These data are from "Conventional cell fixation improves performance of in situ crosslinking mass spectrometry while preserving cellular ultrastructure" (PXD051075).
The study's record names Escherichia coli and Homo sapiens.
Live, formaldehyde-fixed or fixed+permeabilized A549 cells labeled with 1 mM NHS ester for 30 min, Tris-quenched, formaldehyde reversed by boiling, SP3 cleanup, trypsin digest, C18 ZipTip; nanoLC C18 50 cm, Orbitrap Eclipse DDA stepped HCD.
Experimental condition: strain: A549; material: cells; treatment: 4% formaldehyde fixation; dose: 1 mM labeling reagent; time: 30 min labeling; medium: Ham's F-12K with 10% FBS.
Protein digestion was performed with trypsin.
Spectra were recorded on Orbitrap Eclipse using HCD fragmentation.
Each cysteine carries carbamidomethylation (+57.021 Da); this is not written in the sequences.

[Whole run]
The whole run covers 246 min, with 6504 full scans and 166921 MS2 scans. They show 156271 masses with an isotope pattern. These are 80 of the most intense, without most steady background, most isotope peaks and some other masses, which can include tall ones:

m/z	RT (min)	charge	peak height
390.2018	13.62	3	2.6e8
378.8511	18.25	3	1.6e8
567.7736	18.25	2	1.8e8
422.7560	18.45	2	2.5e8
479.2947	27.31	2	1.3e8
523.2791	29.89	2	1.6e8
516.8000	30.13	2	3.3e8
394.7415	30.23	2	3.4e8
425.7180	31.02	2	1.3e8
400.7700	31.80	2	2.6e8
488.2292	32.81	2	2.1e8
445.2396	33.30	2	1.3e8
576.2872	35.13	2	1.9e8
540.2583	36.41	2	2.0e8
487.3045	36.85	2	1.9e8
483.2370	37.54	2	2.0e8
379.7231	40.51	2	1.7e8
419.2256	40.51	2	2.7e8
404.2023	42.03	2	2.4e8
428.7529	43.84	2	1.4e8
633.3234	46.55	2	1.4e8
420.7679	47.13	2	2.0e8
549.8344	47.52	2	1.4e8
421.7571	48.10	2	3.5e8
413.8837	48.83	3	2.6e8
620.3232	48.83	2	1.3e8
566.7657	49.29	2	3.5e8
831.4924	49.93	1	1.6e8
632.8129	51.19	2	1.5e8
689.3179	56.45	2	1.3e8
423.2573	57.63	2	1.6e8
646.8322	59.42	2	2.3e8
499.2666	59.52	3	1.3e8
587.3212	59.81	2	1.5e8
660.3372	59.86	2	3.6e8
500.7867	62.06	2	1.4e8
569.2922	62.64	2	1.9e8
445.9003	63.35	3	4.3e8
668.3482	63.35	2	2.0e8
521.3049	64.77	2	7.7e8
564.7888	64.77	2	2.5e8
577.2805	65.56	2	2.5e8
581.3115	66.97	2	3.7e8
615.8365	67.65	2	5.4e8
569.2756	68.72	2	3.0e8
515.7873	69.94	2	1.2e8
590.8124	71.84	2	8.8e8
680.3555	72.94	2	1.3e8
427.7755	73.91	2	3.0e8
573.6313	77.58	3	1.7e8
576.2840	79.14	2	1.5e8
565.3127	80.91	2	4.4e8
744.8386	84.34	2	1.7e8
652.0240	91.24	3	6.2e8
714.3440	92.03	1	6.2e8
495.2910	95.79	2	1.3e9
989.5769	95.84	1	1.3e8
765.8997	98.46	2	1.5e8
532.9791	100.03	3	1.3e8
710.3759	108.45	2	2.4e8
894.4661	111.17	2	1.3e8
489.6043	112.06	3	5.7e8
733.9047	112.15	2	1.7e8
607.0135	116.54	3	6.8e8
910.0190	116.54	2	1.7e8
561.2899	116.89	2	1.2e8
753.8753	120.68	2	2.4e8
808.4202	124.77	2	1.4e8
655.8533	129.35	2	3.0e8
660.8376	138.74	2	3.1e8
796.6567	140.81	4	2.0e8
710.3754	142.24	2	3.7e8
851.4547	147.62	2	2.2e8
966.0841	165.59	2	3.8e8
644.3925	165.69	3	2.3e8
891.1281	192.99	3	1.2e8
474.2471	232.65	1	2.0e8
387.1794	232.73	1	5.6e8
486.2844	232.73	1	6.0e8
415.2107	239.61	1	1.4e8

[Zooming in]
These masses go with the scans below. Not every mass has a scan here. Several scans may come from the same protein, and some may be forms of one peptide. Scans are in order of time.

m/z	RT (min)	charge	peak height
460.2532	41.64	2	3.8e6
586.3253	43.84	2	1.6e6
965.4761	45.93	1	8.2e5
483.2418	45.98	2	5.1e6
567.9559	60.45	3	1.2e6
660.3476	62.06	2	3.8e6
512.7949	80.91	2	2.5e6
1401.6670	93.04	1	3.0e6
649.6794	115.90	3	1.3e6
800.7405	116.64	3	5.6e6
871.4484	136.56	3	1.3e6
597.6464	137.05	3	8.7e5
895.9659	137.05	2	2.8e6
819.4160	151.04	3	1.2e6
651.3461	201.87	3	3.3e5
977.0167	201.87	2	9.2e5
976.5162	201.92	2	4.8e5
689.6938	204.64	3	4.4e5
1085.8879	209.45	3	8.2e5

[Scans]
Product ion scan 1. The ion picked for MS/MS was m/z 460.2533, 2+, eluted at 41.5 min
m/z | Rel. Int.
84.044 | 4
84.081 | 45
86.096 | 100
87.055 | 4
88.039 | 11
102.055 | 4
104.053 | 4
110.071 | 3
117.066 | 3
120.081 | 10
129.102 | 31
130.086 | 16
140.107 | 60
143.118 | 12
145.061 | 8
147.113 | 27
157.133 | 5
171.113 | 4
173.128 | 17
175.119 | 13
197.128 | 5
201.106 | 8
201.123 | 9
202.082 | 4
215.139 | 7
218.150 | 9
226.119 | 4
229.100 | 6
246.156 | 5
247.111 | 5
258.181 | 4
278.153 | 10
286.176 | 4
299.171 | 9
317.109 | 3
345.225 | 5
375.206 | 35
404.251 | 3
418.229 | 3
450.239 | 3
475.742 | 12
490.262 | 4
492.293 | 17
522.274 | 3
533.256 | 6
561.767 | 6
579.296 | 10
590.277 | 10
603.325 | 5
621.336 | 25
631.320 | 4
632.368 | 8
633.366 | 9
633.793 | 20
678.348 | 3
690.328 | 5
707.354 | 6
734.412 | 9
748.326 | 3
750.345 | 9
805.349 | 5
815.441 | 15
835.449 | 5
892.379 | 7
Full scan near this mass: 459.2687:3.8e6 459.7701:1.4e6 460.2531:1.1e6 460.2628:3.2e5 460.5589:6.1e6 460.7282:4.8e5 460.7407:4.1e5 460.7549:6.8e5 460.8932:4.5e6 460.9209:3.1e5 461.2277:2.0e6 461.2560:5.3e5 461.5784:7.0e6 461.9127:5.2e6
Proposed peptides:
1. NK[+56.0262]EFVAR: uncertain, 40%
Marked peaks:
84.044  Imm-E-H2O
87.055  a1
102.055  Imm-E
120.081  Imm-F
175.119  y1
246.156  y2
299.171  b2
345.225  y3
492.293  y4
603.325  y5-H2O
621.336  y5

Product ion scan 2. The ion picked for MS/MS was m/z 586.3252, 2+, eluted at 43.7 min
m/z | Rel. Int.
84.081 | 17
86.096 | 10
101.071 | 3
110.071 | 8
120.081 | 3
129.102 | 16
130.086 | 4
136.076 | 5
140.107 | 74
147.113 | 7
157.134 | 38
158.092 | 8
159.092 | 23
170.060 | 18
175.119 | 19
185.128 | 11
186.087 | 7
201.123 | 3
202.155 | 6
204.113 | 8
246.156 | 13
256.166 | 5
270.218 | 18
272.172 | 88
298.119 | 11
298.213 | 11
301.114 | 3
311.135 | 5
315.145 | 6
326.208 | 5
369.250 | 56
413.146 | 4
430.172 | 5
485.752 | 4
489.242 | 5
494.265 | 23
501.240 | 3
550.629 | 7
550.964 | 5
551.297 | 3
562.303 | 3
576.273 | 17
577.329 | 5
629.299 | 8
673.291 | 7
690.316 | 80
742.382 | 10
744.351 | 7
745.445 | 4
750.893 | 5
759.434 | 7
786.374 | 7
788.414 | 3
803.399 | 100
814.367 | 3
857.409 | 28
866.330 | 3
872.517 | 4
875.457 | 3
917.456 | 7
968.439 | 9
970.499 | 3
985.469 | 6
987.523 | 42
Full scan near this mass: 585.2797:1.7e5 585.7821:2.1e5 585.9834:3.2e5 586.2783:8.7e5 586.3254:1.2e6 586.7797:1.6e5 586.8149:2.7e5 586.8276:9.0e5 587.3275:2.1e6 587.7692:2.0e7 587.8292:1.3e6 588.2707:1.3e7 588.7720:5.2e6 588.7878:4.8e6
Proposed peptides:
1. ALK[+56.0262]LNSNEAR: probable, 90%
Marked peaks:
86.096  Imm-L/I
157.134  a2
158.092  y1-NH3
175.119  y1
185.128  b2
246.156  y2
270.218  int LK[+56.0262]-CO
298.213  int LK[+56.0262]
369.250  b3
485.752  y8-NH3++
489.242  y4
494.265  y8++
576.273  y5
673.291  y6-NH3
690.316  y6
786.374  y7-NH3
803.399  y7
970.499  y8-NH3
987.523  y8

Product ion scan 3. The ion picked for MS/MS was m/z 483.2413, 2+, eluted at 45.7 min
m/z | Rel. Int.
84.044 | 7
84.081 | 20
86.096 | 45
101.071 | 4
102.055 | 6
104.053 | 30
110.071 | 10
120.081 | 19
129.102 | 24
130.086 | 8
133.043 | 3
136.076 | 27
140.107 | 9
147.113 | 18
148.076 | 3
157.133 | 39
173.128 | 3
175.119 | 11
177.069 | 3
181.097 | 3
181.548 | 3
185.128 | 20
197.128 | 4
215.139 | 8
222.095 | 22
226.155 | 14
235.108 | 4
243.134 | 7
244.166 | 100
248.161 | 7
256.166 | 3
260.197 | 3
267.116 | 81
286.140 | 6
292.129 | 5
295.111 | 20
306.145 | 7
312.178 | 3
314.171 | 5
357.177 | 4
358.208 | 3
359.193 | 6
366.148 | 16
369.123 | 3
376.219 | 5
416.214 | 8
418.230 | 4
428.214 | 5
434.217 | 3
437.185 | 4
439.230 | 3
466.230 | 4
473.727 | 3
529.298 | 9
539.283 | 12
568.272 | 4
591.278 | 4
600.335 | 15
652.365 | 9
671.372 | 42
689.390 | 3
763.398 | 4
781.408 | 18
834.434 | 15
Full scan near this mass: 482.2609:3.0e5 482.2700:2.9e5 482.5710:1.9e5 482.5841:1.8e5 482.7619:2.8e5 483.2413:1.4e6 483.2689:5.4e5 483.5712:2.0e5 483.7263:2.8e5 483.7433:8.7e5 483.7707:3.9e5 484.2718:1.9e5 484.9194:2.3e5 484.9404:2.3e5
Proposed peptides:
1. MYAALGDPK: secure, 99%
Marked peaks:
84.081  Imm-K-NH3
86.096  Imm-L/I
104.053  Imm-M
129.102  y1-H2O
130.086  y1-NH3
136.076  Imm-Y
147.113  y1
226.155  y2-H2O
235.108  int YA
244.166  y2
256.166  int AAL
267.116  a2
286.140  int LGD
295.111  b2
306.145  int YAA
357.177  int ALGD
359.193  y3
366.148  b3
416.214  y4
437.185  b4
529.298  y5
600.335  y6
671.372  y7
834.434  y8
Likely also present: ALEIYQTK/2 at m/z 483.27, with b2 185.128, y2 248.161, b3 314.171, y3 376.219, y4 539.283, y5 652.365, y6 781.408

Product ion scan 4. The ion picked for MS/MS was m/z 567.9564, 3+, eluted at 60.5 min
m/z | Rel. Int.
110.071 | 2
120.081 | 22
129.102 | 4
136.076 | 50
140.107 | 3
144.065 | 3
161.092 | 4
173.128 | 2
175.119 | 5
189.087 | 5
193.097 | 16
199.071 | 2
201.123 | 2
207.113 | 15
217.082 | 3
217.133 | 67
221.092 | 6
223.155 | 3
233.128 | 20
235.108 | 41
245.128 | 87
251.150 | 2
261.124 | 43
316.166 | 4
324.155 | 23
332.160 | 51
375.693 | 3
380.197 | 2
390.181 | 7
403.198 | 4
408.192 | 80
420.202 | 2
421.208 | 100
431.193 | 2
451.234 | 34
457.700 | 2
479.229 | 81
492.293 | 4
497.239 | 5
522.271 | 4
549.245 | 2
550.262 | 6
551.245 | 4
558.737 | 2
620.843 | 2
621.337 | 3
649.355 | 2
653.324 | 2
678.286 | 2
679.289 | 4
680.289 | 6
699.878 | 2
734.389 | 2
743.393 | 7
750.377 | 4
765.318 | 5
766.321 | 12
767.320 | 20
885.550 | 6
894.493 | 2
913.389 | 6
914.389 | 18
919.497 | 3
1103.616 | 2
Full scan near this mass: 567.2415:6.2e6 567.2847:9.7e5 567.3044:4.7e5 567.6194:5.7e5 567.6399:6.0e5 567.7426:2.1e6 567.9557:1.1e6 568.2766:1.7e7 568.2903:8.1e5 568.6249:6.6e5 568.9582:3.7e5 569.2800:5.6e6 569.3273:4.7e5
Proposed peptides:
1. DTSTGHK[+56.0262]NK[+56.0262]EFVAR: uncertain, 40%
Marked peaks:
110.071  Imm-H
120.081  Imm-F
175.119  y1
189.087  a2
199.071  b2-H2O
217.082  b2
492.293  y4
620.843  y9++
621.337  y5
649.355  y10++
699.878  y11++
734.389  y12-H2O++
743.393  y12++
919.497  y7
1103.616  y8

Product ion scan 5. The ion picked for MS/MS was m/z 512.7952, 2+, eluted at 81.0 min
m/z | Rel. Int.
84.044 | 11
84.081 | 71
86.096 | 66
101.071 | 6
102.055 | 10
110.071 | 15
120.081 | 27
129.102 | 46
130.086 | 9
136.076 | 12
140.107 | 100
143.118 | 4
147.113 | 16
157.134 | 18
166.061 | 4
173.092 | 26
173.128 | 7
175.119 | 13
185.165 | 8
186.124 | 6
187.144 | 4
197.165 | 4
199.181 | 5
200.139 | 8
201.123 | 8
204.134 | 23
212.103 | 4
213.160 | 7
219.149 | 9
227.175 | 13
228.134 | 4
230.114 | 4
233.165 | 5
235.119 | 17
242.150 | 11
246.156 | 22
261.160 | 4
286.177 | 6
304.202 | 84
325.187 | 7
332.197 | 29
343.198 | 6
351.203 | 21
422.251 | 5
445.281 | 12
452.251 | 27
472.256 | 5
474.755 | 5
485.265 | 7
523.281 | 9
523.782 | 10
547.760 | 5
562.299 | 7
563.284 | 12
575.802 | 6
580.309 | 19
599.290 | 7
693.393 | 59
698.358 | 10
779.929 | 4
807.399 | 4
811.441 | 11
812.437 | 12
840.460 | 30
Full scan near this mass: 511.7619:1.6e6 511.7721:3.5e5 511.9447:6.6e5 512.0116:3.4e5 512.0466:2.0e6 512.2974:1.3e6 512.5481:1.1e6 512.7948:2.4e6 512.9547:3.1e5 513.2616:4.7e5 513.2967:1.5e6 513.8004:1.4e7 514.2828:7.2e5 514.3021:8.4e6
Proposed peptides:
1. K[+56.0262]FIQTFGK: probable, 90%
Marked peaks:
84.044  Imm-Q-NH3
84.081  Imm-K-NH3
86.096  Imm-L/I
101.071  Imm-Q
120.081  Imm-F
129.102  y1-H2O
130.086  y1-NH3
147.113  y1
157.134  a1
186.124  y2-H2O
204.134  y2
212.103  int QT-H2O
230.114  int QT
233.165  int FI-CO
242.150  int IQ
261.160  int FI
304.202  a2
325.187  int IQT-H2O
332.197  b2
343.198  int IQT
351.203  y3
445.281  b3
452.251  y4
562.299  y5-H2O
563.284  y5-NH3
580.309  y5
693.393  y6
840.460  y7

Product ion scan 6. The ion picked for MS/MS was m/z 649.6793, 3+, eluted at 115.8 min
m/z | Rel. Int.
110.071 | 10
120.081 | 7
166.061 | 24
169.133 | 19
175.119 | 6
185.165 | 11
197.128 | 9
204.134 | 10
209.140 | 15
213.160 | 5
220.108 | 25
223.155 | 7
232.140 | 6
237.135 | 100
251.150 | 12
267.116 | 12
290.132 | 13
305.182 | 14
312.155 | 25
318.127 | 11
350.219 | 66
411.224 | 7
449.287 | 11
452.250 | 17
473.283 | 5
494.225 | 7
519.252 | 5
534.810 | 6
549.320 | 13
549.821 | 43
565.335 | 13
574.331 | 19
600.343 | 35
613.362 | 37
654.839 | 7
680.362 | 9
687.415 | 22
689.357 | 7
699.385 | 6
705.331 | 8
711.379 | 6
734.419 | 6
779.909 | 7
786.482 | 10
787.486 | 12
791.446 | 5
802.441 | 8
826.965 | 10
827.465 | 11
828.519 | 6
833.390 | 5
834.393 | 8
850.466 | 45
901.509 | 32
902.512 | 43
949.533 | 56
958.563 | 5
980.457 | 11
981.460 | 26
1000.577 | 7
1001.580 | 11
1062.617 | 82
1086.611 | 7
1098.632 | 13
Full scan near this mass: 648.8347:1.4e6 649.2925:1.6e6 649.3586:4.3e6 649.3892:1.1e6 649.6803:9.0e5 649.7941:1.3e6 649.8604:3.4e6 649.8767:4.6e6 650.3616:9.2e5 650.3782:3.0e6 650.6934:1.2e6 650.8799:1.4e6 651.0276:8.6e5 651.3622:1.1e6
Proposed peptides: none found

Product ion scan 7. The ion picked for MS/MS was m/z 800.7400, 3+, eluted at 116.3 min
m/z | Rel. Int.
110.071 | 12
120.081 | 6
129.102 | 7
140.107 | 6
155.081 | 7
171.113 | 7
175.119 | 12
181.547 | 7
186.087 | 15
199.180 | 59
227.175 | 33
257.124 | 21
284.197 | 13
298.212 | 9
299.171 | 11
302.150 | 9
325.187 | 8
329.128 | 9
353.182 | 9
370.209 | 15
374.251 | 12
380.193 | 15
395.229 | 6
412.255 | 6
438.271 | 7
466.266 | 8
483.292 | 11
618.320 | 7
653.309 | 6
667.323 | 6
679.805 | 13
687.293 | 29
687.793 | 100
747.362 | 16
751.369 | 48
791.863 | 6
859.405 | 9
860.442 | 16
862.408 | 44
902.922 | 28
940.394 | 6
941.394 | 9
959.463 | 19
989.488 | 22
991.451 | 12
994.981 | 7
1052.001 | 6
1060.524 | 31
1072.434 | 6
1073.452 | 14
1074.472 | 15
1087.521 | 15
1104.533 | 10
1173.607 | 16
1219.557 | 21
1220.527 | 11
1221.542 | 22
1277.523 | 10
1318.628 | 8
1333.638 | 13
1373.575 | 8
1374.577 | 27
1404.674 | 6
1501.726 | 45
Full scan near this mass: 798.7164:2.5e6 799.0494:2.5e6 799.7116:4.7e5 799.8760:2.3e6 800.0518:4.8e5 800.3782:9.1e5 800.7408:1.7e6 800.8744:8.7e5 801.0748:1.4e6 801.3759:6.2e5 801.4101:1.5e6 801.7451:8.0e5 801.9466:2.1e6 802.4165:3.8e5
Proposed peptides:
1. IIANALSSEPACLAEIEEDKAR: secure, 99%
Marked peaks:
175.119  y1
186.087  int AN
199.180  a2
227.175  b2
257.124  int ANA
298.212  b3
299.171  int IAN
329.128  int PAC
370.209  int IANA
374.251  y3
395.229  b4-NH3
412.255  b4
466.266  b5-NH3
483.292  b5
618.320  y5
667.323  y11++
747.362  y6
751.369  y13++
859.405  y15++
860.442  y7
902.922  y16++
959.463  y17++
989.488  y8
994.981  y18++
1052.001  y19++
1060.524  y9
1087.521  y20++
1173.607  y10
1333.638  y11
1404.674  y12
1501.726  y13
Likely also present: AVLVDLEPGTMDSVR/2 at m/z 801.41, with b2 171.113, b3 284.197, y8 862.408, y9 991.451, y10 1104.533, y11 1219.557, y12 1318.628

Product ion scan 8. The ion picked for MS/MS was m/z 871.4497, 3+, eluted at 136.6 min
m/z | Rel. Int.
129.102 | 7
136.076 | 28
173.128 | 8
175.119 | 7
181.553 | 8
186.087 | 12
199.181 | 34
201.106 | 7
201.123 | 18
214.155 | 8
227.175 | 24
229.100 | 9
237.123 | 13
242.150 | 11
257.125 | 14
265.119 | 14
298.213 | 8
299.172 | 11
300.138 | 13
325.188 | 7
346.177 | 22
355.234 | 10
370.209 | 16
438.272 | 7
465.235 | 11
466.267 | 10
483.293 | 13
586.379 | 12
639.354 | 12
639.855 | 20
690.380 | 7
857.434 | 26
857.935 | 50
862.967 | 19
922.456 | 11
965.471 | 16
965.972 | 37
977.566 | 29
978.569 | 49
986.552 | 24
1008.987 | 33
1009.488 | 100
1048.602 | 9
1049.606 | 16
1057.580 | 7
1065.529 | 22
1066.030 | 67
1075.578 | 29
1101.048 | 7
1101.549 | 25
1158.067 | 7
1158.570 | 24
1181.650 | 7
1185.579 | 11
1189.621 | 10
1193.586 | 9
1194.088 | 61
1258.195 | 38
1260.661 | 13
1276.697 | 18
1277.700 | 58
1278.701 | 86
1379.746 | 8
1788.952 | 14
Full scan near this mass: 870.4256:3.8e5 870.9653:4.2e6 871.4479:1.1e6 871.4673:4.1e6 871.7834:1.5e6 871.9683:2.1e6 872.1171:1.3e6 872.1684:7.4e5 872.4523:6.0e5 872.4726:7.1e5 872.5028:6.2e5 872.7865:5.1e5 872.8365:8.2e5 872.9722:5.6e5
Proposed peptides:
1. IIANALSSEPACLAEIEEDK[+56.0262]ARR: outside chance, 35%
Marked peaks:
175.119  y1
199.181  a2
227.175  b2
298.213  b3
466.267  b5-NH3
483.293  b5
586.379  y4
857.434  y14++
857.935  y14++ M+1
965.471  y16++
1008.987  y17++
1065.529  y18++
1101.048  y19++
1158.067  y20++
1193.586  y21++

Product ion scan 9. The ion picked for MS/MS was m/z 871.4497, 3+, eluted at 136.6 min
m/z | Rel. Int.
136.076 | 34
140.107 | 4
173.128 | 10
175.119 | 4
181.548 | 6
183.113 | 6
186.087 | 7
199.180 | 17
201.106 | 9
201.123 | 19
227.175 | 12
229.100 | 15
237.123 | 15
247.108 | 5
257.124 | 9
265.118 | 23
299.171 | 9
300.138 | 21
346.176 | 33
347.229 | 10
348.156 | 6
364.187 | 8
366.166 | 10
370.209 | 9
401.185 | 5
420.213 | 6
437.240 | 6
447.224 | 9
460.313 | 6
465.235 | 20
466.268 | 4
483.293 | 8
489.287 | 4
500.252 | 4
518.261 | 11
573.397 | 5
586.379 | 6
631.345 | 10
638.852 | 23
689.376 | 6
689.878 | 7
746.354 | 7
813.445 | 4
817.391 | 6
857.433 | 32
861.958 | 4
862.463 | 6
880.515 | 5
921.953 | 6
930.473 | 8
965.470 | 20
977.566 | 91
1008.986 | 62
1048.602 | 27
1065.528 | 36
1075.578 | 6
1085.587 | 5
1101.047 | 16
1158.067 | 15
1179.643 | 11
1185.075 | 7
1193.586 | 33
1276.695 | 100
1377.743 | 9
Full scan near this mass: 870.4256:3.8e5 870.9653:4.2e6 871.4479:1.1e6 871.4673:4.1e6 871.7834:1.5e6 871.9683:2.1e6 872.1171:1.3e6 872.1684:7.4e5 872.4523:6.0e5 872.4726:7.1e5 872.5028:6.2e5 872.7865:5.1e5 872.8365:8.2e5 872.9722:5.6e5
Proposed peptides:
1. IIANALSSEPACLAEIEEDK[+56.0262]ARR: outside chance, 35%
Marked peaks:
175.119  y1
199.180  a2
227.175  b2
257.124  int ANA
299.171  int IAN
370.209  int IANA
466.268  b5-NH3
483.293  b5
586.379  y4
857.433  y14++
921.953  y15++
965.470  y16++
1008.986  y17++
1065.528  y18++
1101.047  y19++
1158.067  y20++
1185.075  y21-NH3++
1193.586  y21++

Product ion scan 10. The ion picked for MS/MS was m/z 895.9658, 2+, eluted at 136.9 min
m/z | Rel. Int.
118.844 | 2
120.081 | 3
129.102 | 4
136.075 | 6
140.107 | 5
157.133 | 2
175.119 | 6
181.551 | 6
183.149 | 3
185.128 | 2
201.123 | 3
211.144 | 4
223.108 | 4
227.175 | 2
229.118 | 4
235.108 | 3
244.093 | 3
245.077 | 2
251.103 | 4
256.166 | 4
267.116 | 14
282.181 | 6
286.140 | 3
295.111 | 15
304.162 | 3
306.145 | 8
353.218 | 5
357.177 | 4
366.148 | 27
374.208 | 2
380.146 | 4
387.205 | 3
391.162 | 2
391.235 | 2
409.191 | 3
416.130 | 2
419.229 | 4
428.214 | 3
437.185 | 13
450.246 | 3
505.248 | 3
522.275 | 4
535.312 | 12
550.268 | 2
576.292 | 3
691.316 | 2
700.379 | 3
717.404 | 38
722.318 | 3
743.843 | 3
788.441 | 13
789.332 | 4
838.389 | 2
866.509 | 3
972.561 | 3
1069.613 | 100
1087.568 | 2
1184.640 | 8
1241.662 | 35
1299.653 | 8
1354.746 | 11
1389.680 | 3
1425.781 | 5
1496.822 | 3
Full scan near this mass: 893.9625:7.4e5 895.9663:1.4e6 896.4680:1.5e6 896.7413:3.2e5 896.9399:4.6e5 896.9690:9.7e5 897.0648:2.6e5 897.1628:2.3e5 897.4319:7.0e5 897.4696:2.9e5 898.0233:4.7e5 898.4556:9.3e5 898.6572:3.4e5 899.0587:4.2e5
Against scan 3, this peptide measures about 825.45 Da heavier. Recurring here: that scan's b2, b3 and b4. Moved by the same mass: that scan's y1 to 972.561 (y9 here), y2 to 1069.613 (y10 here), y3 to 1184.640 (y11 here), y4 to 1241.662 (y12 here), y5 to 1354.746 (y13 here).
Proposed peptides:
1. MYAALGDPK[+56.0262]APGLGAFR: probable, 90%
Marked peaks:
120.081  Imm-F
136.075  Imm-Y
157.133  int AL-CO
175.119  y1
185.128  int AL
235.108  int YA
256.166  int K[+56.0262]A
267.116  a2
282.181  int PK[+56.0262]
286.140  int LGD
295.111  b2
306.145  int YAA
353.218  int PK[+56.0262]A
357.177  int ALGD
366.148  b3
409.191  a4
419.229  int YAAL
437.185  b4
450.246  y4
522.275  a5
535.312  y10++
550.268  b5
700.379  y7-NH3
717.404  y7
722.318  b7
788.441  y8
972.561  y9
1069.613  y10
1184.640  y11
1241.662  y12
1354.746  y13
1425.781  y14
1496.822  y15

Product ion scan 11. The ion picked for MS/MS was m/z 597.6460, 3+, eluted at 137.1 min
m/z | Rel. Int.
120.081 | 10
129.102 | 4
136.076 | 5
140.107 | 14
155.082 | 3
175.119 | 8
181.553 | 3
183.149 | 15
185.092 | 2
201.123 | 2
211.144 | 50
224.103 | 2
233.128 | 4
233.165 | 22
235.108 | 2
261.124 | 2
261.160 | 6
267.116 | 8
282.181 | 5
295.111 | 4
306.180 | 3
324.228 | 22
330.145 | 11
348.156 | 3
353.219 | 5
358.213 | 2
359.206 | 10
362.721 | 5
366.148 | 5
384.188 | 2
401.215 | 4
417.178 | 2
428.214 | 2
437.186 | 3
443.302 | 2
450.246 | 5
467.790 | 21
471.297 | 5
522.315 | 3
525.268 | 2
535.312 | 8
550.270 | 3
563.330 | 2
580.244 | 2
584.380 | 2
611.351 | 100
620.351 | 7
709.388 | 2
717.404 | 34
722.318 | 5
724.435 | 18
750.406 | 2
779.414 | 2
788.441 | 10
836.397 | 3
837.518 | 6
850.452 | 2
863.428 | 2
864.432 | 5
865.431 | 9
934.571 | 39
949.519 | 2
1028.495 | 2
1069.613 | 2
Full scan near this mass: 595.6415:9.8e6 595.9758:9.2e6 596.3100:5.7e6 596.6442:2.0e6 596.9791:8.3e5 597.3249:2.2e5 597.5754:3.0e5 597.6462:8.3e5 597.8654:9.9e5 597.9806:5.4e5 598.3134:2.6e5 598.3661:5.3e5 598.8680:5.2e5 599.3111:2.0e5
The same neutral mass as scan 10, at another charge and at about the same time. Recurring here: scan 10's b5, b7, y1, y4, y7, y8, y10 and y10++.
Proposed peptides:
1. MYAALGDPK[+56.0262]APGLGAFR: probable, 90%
Marked peaks:
120.081  Imm-F
136.076  Imm-Y
175.119  y1
267.116  a2
295.111  b2
353.219  int PK[+56.0262]A
359.206  y7++
366.148  b3
437.186  b4
450.246  y4
535.312  y10++
550.270  b5
563.330  y5
620.351  y6
717.404  y7
722.318  b7
788.441  y8
1069.613  y10

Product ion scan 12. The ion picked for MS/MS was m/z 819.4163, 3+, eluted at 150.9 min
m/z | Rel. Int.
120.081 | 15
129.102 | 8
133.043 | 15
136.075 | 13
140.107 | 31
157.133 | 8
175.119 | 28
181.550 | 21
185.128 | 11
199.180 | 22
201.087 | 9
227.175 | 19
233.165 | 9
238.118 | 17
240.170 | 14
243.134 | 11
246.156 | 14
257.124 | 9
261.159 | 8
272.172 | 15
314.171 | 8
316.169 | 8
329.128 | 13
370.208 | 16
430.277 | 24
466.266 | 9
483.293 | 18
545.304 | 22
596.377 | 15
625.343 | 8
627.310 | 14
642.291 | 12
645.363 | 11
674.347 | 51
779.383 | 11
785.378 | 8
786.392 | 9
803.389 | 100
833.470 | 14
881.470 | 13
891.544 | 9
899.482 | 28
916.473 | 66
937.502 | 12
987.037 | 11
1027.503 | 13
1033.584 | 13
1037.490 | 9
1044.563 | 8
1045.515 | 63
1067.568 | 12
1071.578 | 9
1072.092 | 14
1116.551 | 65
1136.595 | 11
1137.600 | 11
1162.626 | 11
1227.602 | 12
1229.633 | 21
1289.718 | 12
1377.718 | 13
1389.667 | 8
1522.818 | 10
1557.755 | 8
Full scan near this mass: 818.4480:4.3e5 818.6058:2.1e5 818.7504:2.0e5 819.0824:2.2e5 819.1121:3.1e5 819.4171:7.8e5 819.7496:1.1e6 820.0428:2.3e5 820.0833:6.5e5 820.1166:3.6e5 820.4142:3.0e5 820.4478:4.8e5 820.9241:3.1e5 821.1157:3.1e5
Compared with scan 7, this peptide measures about 56.03 Da heavier. Recurring here: that scan's b2, b5 and y1. Moved by the same mass: scan 7's y3 to 430.277, y5 to 674.347, y6 to 803.389, y7 to 916.473, y8 to 1045.515.
Proposed peptides:
1. IIANALSSEPACLAEIEEDK[+56.0262]AR: probable, 90%
Marked peaks:
133.043  Imm-C(cam)
157.133  int IA-CO
175.119  y1
185.128  int IA
199.180  a2
201.087  int AE
227.175  b2
243.134  int EI
246.156  y2
257.124  int ANA
314.171  int LAE
329.128  int PAC
370.208  int IANA
430.277  y3
466.266  b5-NH3
483.293  b5
545.304  y4
596.377  b6
642.291  int PACLAE
674.347  y5
779.383  y13++
785.378  y6-H2O
803.389  y6
881.470  b9-H2O
899.482  b9
916.473  y7
1027.503  y8-H2O
1045.515  y8
1067.568  b11
1116.551  y9
1227.602  b12
1229.633  y10
1389.667  y11
1557.755  y13

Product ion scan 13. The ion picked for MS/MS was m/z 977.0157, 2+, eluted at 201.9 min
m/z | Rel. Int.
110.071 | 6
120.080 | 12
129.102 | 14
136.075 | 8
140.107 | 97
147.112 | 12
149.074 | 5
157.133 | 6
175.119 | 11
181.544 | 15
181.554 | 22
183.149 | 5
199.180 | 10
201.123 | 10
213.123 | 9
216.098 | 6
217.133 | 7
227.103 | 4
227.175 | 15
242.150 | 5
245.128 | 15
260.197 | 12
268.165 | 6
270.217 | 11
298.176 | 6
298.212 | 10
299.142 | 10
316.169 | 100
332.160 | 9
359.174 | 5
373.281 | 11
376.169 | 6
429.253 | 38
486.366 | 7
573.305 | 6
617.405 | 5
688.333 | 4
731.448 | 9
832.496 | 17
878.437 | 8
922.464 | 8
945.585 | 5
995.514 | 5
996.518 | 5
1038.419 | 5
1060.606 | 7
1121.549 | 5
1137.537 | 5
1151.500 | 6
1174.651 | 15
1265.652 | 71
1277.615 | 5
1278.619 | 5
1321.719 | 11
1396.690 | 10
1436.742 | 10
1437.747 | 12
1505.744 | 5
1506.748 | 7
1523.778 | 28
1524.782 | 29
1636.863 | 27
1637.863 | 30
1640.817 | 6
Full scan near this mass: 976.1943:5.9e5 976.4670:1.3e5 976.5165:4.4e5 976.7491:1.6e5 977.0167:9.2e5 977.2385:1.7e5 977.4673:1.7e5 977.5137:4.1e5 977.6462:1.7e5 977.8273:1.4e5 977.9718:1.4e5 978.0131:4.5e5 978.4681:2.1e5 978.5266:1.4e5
Proposed peptides:
1. MK[+56.0262]LSDFNDITNMLLLK via the M+1 peak: probable, 90%
Marked peaks:
120.080  Imm-F
129.102  y1-H2O
147.112  y1
260.197  y2
299.142  b2-NH3
316.169  b2
359.174  int NML
373.281  y3
429.253  b3
486.366  y4
617.405  y5
731.448  y6
832.496  y7
945.585  y8
1060.606  y9
1174.651  y10
1321.719  y11
1436.742  y12
1437.747  y12 M+1
1506.748  y13-NH3
1523.778  y13
1524.782  y13 M+1
1636.863  y14
1637.863  y14 M+1

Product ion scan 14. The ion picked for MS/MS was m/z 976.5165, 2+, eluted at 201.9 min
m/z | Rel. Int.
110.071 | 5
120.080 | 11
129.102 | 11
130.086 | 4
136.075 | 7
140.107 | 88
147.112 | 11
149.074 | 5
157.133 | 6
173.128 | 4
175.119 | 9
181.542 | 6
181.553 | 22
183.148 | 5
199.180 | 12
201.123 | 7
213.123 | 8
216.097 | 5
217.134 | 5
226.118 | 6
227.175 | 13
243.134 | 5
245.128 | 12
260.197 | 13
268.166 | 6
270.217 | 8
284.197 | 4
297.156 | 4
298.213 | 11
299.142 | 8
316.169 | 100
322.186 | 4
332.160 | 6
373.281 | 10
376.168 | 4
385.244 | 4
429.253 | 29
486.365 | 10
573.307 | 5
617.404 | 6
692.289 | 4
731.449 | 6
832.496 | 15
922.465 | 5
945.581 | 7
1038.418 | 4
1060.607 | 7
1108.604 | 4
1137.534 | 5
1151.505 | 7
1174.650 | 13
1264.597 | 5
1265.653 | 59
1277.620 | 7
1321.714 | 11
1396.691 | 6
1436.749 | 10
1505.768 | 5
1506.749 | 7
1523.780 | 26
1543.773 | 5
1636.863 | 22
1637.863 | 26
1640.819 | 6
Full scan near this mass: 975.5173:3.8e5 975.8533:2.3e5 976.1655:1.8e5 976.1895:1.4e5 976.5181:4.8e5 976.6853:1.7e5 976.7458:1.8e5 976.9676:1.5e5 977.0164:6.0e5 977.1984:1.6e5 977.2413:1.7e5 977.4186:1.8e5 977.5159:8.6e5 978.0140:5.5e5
Proposed peptides:
1. MK[+56.0262]LSDFNDITNMLLLK: probable, 90%
Marked peaks:
120.080  Imm-F
129.102  y1-H2O
130.086  y1-NH3
147.112  y1
173.128  int LS-CO
199.180  int LL-CO
201.123  int LS
216.097  int TN
227.175  int LL
260.197  y2
270.217  int K[+56.0262]L-CO
298.213  int K[+56.0262]L
299.142  b2-NH3
316.169  b2
373.281  y3
385.244  int K[+56.0262]LS
429.253  b3
486.365  y4
617.404  y5
731.449  y6
832.496  y7
945.581  y8
1060.607  y9
1174.650  y10
1321.714  y11
1436.749  y12
1505.768  y13-H2O
1506.749  y13-NH3
1523.780  y13
1636.863  y14
1637.863  y14 M+1

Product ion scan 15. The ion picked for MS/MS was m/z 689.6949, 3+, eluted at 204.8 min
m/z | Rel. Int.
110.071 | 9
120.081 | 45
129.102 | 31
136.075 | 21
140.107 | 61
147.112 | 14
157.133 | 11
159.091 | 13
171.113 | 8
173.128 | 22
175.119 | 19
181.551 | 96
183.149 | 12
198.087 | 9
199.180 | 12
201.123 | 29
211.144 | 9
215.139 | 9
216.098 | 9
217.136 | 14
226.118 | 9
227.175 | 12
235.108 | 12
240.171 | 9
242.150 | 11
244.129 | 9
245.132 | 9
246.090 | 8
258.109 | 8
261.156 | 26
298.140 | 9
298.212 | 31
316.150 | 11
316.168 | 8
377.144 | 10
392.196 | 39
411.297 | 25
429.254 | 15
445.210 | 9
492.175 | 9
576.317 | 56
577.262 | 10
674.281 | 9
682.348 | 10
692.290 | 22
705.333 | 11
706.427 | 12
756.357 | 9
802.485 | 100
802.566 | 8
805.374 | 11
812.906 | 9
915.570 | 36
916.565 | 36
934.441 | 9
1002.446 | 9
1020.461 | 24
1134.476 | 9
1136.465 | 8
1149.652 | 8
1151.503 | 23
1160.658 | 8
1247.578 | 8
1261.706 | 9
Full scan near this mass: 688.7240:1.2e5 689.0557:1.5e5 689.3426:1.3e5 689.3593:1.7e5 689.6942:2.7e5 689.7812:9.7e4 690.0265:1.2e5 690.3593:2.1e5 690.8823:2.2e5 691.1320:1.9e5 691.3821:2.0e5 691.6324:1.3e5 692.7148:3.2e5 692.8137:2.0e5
Proposed peptides:
1. LSDFNDITNMLLLK[+56.0262]MNK via the M+1 peak: probable, 90%
Marked peaks:
120.081  Imm-F
129.102  y1-H2O
147.112  y1
173.128  a2
198.087  int TN-H2O
199.180  int LL-CO
201.123  b2
215.139  int IT
216.098  int TN
217.136  int ML-CO
227.175  int LL
244.129  y2-NH3
245.132  int ML
246.090  int NM
261.156  y2
298.140  b3-H2O
298.212  int LK[+56.0262]
316.150  b3
316.168  int K[+56.0262]M
377.144  int DFN
392.196  y3
411.297  int LLK[+56.0262]
429.254  int LK[+56.0262]M
445.210  b4-H2O
492.175  int DFND
576.317  y4
577.262  b5
674.281  b6-H2O
692.290  b6
802.485  y6
805.374  b7
915.570  y7
1002.446  b9-H2O
1020.461  b9
1134.476  b10-NH3
1151.503  b10
1160.658  y9
1261.706  y10

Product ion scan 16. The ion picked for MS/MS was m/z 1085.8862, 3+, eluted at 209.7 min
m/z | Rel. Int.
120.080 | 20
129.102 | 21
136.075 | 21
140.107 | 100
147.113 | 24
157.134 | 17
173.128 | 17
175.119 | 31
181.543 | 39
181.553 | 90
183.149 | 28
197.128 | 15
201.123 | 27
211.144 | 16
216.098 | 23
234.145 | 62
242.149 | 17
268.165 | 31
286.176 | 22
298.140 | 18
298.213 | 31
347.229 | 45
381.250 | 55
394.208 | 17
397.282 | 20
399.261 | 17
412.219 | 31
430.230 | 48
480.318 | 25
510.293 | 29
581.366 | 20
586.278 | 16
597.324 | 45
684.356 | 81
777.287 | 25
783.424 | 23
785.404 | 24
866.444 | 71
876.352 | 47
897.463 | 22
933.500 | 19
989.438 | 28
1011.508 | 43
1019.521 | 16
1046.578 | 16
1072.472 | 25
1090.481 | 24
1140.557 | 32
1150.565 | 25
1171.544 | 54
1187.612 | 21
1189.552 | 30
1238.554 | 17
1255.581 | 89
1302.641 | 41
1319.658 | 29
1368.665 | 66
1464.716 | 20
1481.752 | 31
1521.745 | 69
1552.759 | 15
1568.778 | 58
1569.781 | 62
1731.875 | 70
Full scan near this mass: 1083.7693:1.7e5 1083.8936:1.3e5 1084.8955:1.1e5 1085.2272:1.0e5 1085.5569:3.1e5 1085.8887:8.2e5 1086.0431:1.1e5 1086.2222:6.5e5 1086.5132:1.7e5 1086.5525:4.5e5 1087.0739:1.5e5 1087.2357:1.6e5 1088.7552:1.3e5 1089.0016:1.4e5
Proposed peptides:
1. SQGCSEQVLTVLK[+56.0262]TVSLLDENNVSSYLSK via the M+1 peak: probable, 90%
Marked peaks:
129.102  y1-H2O
136.075  Imm-Y
147.113  y1
173.128  int TV-CO
201.123  int TV
216.098  b2
234.145  y2
268.165  int K[+56.0262]T-H2O
286.176  int K[+56.0262]T
298.213  int LK[+56.0262]
347.229  y3
381.250  int LK[+56.0262]T-H2O
397.282  int VLK[+56.0262]
399.261  int LK[+56.0262]T
510.293  y4
597.324  y5
684.356  y6
777.287  b7
783.424  y7
785.404  b14-H2O++
876.352  b8
897.463  y8
989.438  b9
1011.508  y9
1072.472  b10-H2O
1090.481  b10
1140.557  y10
1171.544  b11-H2O
1189.552  b11
1238.554  y11-NH3
1255.581  y11
1302.641  b12
1368.665  y12
1464.716  y13-NH3
1481.752  y13
1568.778  y14
1569.781  b14-H2O

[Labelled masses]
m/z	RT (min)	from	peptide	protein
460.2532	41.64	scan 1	NK[+56.0262]EFVAR (only a guess)	PRKDC, if the peptide is right
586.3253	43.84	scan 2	ALK[+56.0262]LNSNEAR	PRKDC
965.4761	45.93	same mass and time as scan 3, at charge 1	MYAALGDPK	PRKDC
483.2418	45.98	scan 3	MYAALGDPK	PRKDC
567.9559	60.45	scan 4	DTSTGHK[+56.0262]NK[+56.0262]EFVAR (only a guess)	PRKDC, if the peptide is right
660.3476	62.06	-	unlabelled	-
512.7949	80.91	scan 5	K[+56.0262]FIQTFGK	PRKDC
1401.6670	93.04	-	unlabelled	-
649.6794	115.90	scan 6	unlabelled	-
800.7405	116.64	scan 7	IIANALSSEPACLAEIEEDKAR	PRKDC
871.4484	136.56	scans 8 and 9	IIANALSSEPACLAEIEEDK[+56.0262]ARR (only a guess)	PRKDC, if the peptide is right
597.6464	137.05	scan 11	MYAALGDPK[+56.0262]APGLGAFR	PRKDC
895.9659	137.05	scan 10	MYAALGDPK[+56.0262]APGLGAFR	PRKDC
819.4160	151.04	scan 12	IIANALSSEPACLAEIEEDK[+56.0262]AR	PRKDC
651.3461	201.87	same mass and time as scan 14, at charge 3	MK[+56.0262]LSDFNDITNMLLLK	PRKDC
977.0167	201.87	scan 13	MK[+56.0262]LSDFNDITNMLLLK via the M+1 peak	PRKDC
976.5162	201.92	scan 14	MK[+56.0262]LSDFNDITNMLLLK	PRKDC
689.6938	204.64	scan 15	LSDFNDITNMLLLK[+56.0262]MNK via the M+1 peak	PRKDC
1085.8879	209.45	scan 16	SQGCSEQVLTVLK[+56.0262]TVSLLDENNVSSYLSK via the M+1 peak	PRKDC

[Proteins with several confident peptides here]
- Scans 2, 3, 5, 7, 10, 11, 12, 13, 14, 15 and 16: 8 peptides of DNA-dependent protein kinase catalytic subunit (PRKDC, P78527). These scans cover residues 3290-3318, 3336-3357, 3453-3462, 3613-3629, 3631-3638 and 3654-3672 of its 4128 residues. Scans 1, 4, 8 and 9 may belong here too.